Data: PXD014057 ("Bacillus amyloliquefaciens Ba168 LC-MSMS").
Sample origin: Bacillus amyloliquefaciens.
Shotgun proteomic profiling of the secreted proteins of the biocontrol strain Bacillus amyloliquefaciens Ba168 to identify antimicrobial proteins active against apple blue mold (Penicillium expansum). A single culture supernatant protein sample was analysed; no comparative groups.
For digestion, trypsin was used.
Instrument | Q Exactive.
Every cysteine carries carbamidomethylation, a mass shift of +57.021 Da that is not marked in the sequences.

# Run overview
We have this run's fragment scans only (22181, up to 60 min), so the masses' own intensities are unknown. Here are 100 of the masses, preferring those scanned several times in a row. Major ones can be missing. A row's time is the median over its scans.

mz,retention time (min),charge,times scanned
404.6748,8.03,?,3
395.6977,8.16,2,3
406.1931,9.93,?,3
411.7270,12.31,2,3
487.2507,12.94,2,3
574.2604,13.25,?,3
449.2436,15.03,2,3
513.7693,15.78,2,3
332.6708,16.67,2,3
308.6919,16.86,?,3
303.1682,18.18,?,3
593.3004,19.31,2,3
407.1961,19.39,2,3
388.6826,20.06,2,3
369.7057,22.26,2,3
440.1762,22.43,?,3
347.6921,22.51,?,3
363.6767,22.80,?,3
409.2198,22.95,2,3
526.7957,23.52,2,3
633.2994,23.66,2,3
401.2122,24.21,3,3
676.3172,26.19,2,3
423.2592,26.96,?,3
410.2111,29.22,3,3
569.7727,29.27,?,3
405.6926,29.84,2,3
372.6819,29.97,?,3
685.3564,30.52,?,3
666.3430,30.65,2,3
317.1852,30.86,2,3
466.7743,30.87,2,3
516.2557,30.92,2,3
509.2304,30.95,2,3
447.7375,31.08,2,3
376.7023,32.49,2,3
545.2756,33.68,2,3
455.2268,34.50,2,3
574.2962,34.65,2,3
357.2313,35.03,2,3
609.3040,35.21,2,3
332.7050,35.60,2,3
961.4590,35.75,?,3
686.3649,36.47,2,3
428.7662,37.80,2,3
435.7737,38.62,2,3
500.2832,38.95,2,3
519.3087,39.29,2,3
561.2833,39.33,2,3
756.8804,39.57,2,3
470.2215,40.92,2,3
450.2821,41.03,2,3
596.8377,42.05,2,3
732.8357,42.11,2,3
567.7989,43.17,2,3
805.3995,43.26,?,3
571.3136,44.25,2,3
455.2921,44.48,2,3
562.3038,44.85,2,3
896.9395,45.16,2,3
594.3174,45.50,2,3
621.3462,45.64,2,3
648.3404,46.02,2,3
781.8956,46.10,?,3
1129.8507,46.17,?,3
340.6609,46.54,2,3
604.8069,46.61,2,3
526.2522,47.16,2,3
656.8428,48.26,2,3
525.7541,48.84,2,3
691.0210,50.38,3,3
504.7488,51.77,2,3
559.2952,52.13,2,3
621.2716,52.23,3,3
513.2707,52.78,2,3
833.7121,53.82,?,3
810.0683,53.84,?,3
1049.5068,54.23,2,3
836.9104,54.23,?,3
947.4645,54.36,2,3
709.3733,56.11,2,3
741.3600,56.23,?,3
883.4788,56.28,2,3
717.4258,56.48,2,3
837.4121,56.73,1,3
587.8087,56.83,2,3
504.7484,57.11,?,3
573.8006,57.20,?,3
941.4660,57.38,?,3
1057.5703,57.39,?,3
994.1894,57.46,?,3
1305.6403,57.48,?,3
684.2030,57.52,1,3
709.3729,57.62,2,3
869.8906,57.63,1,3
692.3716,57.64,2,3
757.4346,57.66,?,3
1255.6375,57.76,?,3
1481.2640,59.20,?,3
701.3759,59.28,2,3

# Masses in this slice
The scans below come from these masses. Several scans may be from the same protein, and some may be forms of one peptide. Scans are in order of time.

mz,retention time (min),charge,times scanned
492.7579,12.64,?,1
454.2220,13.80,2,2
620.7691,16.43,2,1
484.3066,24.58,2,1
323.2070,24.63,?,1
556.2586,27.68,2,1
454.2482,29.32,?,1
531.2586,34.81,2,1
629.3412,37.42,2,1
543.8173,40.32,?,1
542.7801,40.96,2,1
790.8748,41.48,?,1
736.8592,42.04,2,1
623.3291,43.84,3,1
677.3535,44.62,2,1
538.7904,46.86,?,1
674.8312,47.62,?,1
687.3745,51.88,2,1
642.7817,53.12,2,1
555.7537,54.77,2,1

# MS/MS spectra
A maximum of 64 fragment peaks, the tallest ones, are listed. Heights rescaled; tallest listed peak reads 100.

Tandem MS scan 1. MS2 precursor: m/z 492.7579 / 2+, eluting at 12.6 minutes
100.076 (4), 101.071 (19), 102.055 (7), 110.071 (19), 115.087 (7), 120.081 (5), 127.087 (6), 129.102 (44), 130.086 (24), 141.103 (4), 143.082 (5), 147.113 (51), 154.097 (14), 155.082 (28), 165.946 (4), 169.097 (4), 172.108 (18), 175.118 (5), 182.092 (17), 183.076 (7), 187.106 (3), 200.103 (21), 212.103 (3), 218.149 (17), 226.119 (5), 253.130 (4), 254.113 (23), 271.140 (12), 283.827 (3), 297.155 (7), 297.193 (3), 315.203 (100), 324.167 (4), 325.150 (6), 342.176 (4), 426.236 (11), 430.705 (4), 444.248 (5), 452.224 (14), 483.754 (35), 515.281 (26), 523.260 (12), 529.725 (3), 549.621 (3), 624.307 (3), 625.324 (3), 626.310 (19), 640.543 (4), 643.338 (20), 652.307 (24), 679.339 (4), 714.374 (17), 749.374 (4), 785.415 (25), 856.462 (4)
First choice: QAAAQAEPAK, probability 0.99
Fragment annotation:
a1	101.071
Imm-E	102.055
AA-28 internal	115.087
y1-18	129.102
y1-17	130.086
PA-28 internal	141.103
AA internal	143.082
y1	147.113
PA internal	169.097
a2	172.108
b2-18	182.092
b2-17	183.076
b2	200.103
y2	218.149
b3-18	253.130
b3-17	254.113
b3	271.140
y3-18	297.193
y3	315.203
b4-18	324.167
b4-17	325.150
b4	342.176
y4-18	426.236
y4	444.248
b5-18	452.224
p-18^2+	483.754
y5	515.281
b6-18	523.260
y6-18	625.324
y6-17	626.310
y6	643.338
b7-18	652.307
y7	714.374
y8	785.415
y9	856.462

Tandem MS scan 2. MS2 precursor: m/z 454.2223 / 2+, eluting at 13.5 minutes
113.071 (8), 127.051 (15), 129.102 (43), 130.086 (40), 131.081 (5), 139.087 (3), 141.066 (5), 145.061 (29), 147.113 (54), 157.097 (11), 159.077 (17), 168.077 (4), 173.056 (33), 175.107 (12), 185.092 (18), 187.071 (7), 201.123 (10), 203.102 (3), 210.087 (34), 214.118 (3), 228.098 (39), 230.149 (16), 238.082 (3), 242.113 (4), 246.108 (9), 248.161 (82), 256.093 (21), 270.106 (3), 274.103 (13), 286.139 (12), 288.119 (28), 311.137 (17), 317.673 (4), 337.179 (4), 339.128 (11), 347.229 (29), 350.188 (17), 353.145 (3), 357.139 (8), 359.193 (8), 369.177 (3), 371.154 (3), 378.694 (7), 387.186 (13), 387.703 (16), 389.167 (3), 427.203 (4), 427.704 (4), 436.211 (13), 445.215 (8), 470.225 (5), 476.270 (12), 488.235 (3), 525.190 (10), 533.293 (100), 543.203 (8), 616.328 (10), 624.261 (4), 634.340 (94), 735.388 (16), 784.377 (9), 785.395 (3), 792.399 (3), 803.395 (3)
First choice: SGETGEISK, probability 0.99
Fragment annotation:
b2-18	127.051
y1-18	129.102
y1-17	130.086
TG-28 internal	131.081
TG-18 internal	141.066
b2	145.061
y1	147.113
TG internal	159.077
GE internal	187.071
IS internal	201.123
a3	246.108
b3-18	256.093
GET-18 internal	270.106
b3	274.103
GET internal	288.119
y6^2+	317.673
y3	347.229
b4-18	357.139
GEIS internal	387.186
p-18^2+	445.215
y4	476.270
y5	533.293
b6-18	543.203
y6-18	616.328
y6	634.340

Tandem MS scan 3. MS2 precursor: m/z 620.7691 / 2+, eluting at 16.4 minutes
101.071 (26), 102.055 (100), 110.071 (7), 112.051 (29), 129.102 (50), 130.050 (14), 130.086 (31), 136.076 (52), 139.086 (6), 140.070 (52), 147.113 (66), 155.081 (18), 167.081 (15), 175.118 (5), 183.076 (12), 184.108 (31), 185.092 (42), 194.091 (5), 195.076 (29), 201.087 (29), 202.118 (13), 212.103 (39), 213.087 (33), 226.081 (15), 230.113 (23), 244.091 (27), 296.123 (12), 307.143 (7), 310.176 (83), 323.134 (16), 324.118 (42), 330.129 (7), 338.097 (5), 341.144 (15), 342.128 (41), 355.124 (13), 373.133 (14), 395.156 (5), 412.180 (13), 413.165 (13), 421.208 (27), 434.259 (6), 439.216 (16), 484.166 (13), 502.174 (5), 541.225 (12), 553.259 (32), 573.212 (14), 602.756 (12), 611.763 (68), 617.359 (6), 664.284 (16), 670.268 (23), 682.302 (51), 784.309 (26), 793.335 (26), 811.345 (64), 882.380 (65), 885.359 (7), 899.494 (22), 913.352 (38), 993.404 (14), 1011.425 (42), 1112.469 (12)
First choice: QTEAEENEYK, probability 0.99
Fragment annotation:
a1	101.071
Imm-E	102.055
y1-18	129.102
y1-17	130.086
Imm-Y	136.076
y1	147.113
EA-18 internal	183.076
EA internal	201.087
a2	202.118
b2-18	212.103
b2-17	213.087
EN-18 internal	226.081
b2	230.113
EN internal	244.091
y2	310.176
EAE internal	330.129
b3-18	341.144
b3-17	342.128
EEN-18 internal	355.124
EEN internal	373.133
b4-18	412.180
b4-17	413.165
y3-18	421.208
y3	439.216
EENE internal	502.174
b5-18	541.225
y4	553.259
p-18^2+	611.763
y5-18	664.284
b6-18	670.268
y5	682.302
b7-18	784.309
y6-18	793.335
y6	811.345
y7	882.380
b8-18	913.352
y8-18	993.404
y8	1011.425
y9	1112.469

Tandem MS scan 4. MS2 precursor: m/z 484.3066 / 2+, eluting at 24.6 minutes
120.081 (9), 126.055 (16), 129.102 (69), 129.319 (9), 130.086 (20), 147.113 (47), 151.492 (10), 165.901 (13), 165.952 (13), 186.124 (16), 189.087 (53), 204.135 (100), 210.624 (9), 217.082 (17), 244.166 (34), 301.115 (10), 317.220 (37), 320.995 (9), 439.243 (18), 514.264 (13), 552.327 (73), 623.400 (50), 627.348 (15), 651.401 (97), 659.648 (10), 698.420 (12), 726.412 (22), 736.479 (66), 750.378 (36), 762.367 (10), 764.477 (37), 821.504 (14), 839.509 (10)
First choice: RPGQLVIGK, probability 0.99
Fragment annotation:
y1-18	129.102
y1-17	130.086
y1	147.113
y2-18	186.124
y2	204.135
y3	317.220
b4	439.243
b5	552.327
a6	623.400
b6	651.401
b7	764.477
b8	821.504

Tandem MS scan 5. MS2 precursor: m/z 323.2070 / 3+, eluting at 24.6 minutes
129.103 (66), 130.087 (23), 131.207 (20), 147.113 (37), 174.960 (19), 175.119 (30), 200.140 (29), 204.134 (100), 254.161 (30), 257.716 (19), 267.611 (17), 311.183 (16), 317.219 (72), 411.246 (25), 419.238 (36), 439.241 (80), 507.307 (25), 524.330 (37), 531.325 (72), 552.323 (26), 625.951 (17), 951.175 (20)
Same neutral mass as scan 4, in a different charge state and at about the same time. The peaks in common include that scan's b4, b5, y1, y2 and y3.
First choice: RPGQLVIGK, probability 0.99
Fragment annotation:
y1-18	129.103
y1-17	130.087
y1	147.113
y2	204.134
b2	254.161
b3	311.183
y3	317.219
a4	411.246
b4	439.241
a5	524.330
b5	552.323

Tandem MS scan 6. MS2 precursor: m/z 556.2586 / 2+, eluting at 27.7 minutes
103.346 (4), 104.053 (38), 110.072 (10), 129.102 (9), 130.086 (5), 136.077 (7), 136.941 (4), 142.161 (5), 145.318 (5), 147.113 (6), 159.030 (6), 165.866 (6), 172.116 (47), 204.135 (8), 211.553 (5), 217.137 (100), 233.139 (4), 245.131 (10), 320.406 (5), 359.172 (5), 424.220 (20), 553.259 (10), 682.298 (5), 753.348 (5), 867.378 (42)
First choice: MINAEEGYGK, probability 0.99
Fragment annotation:
Imm-M	104.053
y1-18	129.102
y1-17	130.086
Imm-Y	136.077
y1	147.113
y2	204.135
a2	217.137
b2	245.131
b3	359.172
y4	424.220
y5	553.259
y6	682.298
y7	753.348
y8	867.378

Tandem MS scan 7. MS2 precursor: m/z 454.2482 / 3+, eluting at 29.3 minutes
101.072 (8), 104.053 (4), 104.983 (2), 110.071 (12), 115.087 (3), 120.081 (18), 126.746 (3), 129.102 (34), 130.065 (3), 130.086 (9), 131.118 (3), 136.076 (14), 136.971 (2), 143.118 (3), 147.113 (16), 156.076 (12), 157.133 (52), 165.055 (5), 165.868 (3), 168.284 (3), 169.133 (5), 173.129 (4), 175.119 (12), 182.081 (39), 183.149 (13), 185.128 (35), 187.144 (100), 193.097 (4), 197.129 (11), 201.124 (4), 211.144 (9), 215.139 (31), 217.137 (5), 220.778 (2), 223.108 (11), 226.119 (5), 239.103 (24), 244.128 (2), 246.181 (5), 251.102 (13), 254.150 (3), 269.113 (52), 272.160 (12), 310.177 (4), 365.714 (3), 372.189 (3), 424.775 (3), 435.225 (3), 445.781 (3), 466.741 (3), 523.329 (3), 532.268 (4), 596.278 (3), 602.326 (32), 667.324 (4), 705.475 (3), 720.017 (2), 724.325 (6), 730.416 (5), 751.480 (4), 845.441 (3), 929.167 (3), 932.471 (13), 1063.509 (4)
First choice: IAIMSDKPQTTR, probability 0.99
Fragment annotation:
Imm-Q	101.072
Imm-M	104.053
a2	157.133
y1	175.119
b2	185.128
y6^2+	365.714
y8^2+	466.741
y9^2+	532.268
y5	602.326
y6	730.416
y7	845.441
y8	932.471
y9	1063.509

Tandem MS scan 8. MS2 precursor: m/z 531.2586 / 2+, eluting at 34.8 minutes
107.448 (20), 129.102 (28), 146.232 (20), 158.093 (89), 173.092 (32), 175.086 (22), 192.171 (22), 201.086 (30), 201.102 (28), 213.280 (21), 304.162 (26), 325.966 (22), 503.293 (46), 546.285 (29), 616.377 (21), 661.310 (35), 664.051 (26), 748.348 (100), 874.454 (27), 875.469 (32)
First choice: EAISDLEER, probability 0.99
Fragment annotation:
y1-17	158.093
a2	173.092
b2	201.086
y2	304.162
y4	546.285
y5	661.310
y6	748.348

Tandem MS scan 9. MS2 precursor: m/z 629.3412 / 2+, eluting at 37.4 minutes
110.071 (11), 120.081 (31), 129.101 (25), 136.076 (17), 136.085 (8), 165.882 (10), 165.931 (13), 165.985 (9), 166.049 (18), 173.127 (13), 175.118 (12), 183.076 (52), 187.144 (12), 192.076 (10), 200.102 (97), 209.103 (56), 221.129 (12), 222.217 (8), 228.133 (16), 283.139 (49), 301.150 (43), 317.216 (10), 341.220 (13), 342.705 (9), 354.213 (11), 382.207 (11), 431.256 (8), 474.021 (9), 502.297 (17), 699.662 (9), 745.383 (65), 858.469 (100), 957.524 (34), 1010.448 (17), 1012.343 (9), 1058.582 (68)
First choice: AQTVINEANGLK, probability 0.99
Fragment annotation:
y1-18	129.101
b2-17	183.076
b2	200.102
IN internal	228.133
b3-18	283.139
b3	301.150
y3	317.216
b4-18	382.207
y4	431.256
y5	502.297
y7	745.383
y8	858.469
y9	957.524
y10	1058.582

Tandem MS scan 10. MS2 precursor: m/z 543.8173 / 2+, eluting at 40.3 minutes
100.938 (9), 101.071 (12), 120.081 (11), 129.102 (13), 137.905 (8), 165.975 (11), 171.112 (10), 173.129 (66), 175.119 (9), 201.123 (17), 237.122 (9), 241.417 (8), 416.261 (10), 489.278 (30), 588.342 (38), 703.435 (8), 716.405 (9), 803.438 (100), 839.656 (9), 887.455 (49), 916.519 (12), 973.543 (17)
First choice: LGISQVQVSR, probability 0.99
Fragment annotation:
Imm-Q	101.071
b2	171.112
IS-28 internal	173.129
y1	175.119
IS internal	201.123
y4	489.278
y5	588.342
y6	716.405
y7	803.438
y8	916.519
y9	973.543

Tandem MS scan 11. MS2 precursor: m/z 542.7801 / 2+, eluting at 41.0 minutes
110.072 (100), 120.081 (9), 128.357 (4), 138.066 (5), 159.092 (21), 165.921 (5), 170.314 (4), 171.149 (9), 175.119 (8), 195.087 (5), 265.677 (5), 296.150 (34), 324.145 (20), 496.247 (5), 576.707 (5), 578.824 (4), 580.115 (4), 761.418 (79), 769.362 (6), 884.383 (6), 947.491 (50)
First choice: HWGLTVSER, probability 0.90
Fragment annotation:
Imm-H	110.072
Imm-W	159.092
y1	175.119
a2	296.150
b2	324.145
y7	761.418
y8	947.491

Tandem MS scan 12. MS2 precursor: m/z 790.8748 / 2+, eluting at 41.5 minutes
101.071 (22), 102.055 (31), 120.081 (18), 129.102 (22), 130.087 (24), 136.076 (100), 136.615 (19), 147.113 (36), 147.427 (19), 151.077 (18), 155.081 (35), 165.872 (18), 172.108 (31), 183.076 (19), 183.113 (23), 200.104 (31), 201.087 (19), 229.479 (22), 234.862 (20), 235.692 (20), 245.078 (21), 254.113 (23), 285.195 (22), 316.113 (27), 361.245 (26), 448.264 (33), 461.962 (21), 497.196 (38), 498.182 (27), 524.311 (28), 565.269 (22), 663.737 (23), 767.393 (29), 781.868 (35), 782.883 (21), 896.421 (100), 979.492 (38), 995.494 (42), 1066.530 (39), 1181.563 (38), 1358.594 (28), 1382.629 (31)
First choice: QAAEDAVEDQYTLK, probability 0.99
Fragment annotation:
a1	101.071
Imm-E	102.055
y1-18	129.102
y1-17	130.087
Imm-Y	136.076
y1	147.113
a2	172.108
b2-17	183.076
b2	200.104
AE internal	201.087
ED internal	245.078
b3-17	254.113
AED internal	316.113
y3	361.245
b5-18	497.196
b5-17	498.182
y4	524.311
y6	767.393
p-18^2+	781.868
y7	896.421
y8	995.494
y9	1066.530
y10	1181.563

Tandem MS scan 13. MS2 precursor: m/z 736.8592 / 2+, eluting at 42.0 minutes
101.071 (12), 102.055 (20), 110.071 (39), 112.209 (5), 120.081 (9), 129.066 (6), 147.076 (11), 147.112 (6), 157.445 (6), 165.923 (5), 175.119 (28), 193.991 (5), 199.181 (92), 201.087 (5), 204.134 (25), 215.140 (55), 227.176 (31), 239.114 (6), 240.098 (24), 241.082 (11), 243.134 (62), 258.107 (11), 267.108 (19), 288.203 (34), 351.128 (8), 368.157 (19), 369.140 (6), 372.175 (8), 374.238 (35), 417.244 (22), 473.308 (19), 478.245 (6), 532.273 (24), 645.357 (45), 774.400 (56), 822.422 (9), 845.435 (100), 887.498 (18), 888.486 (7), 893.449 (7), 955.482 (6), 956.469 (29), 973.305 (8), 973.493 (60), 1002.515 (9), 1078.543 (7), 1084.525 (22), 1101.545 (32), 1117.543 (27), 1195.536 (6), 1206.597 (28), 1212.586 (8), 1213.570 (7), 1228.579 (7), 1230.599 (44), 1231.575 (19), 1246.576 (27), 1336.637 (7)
First choice: IEEQQAELDEIR, probability 0.90
Fragment annotation:
Imm-Q	101.071
Imm-E	102.055
y1	175.119
AE internal	201.087
a2	215.140
EQ-18 internal	240.098
b2	243.134
EQ internal	258.107
y2	288.203
b3	372.175
y3	417.244
y8-18^2+	478.245
y4	532.273
y5	645.357
y6	774.400
y7	845.435
y8-18	955.482
y8-17	956.469
y8	973.493
y9-17	1084.525
y9	1101.545
y10-18	1212.586
y10-17	1213.570
y10	1230.599
Likely co-fragmented peptide: IIEDDGGSNVVGLGK, charge 2, m/z 736.88; its peaks: y1 147.112, y2 204.134, b2 227.176, y4 374.238, y5 473.308, y10 887.498, y11 1002.515, y12 1117.543

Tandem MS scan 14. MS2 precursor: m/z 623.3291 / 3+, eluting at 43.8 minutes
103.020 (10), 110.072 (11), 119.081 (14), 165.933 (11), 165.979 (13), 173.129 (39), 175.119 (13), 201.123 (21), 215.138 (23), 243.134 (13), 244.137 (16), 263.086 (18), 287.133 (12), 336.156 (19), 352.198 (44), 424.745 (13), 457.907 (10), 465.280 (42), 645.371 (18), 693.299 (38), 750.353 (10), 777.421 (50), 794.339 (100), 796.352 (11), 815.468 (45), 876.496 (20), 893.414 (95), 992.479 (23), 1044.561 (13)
First choice: ITHLPTNVVVTCQTER, probability 0.99
Fragment annotation:
Imm-H	110.072
VT-28 internal	173.129
y1	175.119
VT internal	201.123
b2	215.138
y2-17	287.133
b3	352.198
b4	465.280
b6-18	645.371
y5	693.299
b7	777.421
y6	794.339
b8	876.496
y7	893.414
y8	992.479

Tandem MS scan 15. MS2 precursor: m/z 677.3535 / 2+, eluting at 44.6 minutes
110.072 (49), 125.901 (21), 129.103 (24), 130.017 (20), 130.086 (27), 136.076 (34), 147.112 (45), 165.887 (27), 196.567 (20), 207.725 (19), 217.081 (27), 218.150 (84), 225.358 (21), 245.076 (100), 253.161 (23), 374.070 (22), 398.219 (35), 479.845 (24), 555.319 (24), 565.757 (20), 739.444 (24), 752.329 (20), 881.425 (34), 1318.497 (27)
First choice: DELEQHLGTIAK, probability 0.90
Fragment annotation:
Imm-H	110.072
y1-18	129.103
y1-17	130.086
y1	147.112
a2	217.081
y2	218.150
b2	245.076
y10^2+	555.319
y7	739.444
b6	752.329

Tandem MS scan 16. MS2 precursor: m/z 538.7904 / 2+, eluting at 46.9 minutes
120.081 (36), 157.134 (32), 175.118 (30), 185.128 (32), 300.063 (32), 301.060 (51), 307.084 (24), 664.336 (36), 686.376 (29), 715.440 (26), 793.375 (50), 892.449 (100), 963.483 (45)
First choice: IAVENEFVR, probability 0.99
Fragment annotation:
Imm-F	120.081
a2	157.134
y1	175.118
b2	185.128
y5	664.336
y6	793.375
y7	892.449
y8	963.483

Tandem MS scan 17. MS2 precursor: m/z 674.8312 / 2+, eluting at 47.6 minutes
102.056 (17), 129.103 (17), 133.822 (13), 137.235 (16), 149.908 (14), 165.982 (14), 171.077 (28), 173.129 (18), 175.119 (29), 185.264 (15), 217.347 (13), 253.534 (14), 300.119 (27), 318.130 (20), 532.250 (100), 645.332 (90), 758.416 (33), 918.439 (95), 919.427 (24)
First choice: STELCIIGANDR, probability 0.99
Fragment annotation:
Imm-E	102.056
b2-18	171.077
y1	175.119
b3-18	300.119
b3	318.130
y5	532.250
y6	645.332
y7	758.416
y8	918.439

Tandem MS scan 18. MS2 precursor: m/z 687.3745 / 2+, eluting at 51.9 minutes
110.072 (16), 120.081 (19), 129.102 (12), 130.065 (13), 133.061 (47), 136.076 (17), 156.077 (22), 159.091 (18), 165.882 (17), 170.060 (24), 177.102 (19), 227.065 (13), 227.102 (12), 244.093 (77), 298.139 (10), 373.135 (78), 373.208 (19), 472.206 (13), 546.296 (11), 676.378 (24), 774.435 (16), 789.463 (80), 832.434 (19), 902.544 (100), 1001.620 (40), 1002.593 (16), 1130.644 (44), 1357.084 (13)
First choice: DQEVLLFRPEK, probability 0.99
Fragment annotation:
Imm-F	120.081
y1-18	129.102
b2-17	227.065
PE internal	227.102
b2	244.093
b3	373.135
y3	373.208
b4	472.206
y5	676.378
y6	789.463
y7	902.544
y8	1001.620
y9	1130.644

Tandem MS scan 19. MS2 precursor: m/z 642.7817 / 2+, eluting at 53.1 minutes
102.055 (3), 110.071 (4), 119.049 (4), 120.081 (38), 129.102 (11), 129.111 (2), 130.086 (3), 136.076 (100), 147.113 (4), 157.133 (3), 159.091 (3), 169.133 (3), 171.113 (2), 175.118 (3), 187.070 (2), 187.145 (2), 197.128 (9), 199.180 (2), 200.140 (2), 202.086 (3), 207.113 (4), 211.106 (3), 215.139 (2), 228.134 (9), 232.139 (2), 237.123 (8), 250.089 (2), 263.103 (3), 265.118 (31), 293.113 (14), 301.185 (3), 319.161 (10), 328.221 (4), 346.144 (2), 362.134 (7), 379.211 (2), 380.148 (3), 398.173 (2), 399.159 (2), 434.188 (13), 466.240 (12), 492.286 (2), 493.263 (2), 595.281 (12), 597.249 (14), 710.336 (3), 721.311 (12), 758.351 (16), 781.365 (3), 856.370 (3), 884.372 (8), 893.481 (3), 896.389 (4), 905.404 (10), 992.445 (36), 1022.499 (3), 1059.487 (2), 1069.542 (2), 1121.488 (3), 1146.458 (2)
First choice: YESFYESFGR, probability 0.99
Fragment annotation:
Imm-E	102.055
Imm-F	120.081
Imm-Y	136.076
y1	175.118
y2	232.139
a2	265.118
b2	293.113
b3-18	362.134
y3	379.211
b3	380.148
SFY internal	398.173
y4	466.240
y5	595.281
y6	758.351
y7	905.404
y8	992.445
y9	1121.488

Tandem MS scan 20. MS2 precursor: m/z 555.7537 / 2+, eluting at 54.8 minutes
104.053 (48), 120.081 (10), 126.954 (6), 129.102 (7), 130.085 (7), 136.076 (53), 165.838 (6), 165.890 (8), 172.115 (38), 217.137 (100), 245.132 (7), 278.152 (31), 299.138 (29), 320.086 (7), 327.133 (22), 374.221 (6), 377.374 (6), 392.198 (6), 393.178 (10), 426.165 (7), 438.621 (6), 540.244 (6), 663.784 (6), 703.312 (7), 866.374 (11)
First choice: MLYYFDMK, probability 0.99
Fragment annotation:
Imm-M	104.053
Imm-F	120.081
y1-18	129.102
y1-17	130.085
Imm-Y	136.076
a2	217.137
b2	245.132
y2	278.152
YY-28 internal	299.138
YY internal	327.133
y3	393.178
YFD internal	426.165
y4	540.244
y5	703.312
y6	866.374

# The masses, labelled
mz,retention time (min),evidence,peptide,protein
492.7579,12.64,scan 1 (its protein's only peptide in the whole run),QAAAQAEPAK,YqjG (D0EZA0) (rests on one peptide)
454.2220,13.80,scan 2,SGETGEISK,Branched-chain-amino-acid aminotransferase (A0AAP3YD94)
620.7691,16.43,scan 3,QTEAEENEYK,htpG
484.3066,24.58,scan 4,RPGQLVIGK,yvzC
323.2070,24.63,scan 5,RPGQLVIGK,yvzC
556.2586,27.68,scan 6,MINAEEGYGK,era
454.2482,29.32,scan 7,IAIMSDKPQTTR,era
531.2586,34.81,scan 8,EAISDLEER,sigF
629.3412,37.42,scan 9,AQTVINEANGLK,prfB
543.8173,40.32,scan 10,LGISQVQVSR,sigF
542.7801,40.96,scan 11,HWGLTVSER,Branched-chain-amino-acid aminotransferase (A0AAP3YD94)
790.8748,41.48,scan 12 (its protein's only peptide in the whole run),QAAEDAVEDQYTLK,HD family phosphohydrolase (A0AAP3YC69) (rests on one peptide)
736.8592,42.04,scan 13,IEEQQAELDEIR,prfB
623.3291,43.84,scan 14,ITHLPTNVVVTCQTER,prfB
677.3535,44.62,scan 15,DELEQHLGTIAK,htpG
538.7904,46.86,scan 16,IAVENEFVR,Branched-chain-amino-acid aminotransferase (A0AAP3YD94)
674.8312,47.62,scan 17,STELCIIGANDR,Nucleoside triphosphate/diphosphate phosphatase (A0A0D7XUU3)
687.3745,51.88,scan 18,DQEVLLFRPEK,Branched-chain-amino-acid aminotransferase (A0AAP3YD94)
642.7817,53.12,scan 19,YESFYESFGR,htpG
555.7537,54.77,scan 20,MLYYFDMK,yvzC

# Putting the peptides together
- Scans 2, 11, 16 and 18: 4 peptides of Branched-chain-amino-acid aminotransferase (PV946_07400, A0AAP3YD94). These scans cover residues 81-91, 179-187, 271-279 and 324-332 of its 363 residues.
- Scans 3, 15 and 19: 3 peptides of Chaperone protein HtpG (htpG, A0AAP7N8I5). These scans cover residues 85-96, 376-385 and 501-510 of its 626 residues.
- Scans 4, 5 and 20: 2 peptides of Transcriptional regulator (yvzC, A3KLC4). These scans cover residues 46-62 of its 76 residues.
- Scans 6 and 7: 2 peptides of GTPase Era (era, A0AAP7N5I5). These scans cover residues 33-44 and 94-103 of its 301 residues.
- Scans 8 and 10: 2 peptides of RNA polymerase sigma factor (sigF, Q50J81). These scans cover residues 198-206 and 228-237 of its 255 residues.
- Scans 9, 13 and 14: 3 peptides of Peptide chain release factor 2 (prfB, A0AAP3YDT7). These scans cover residues 52-63, 262-277 and 299-310 of its 366 residues.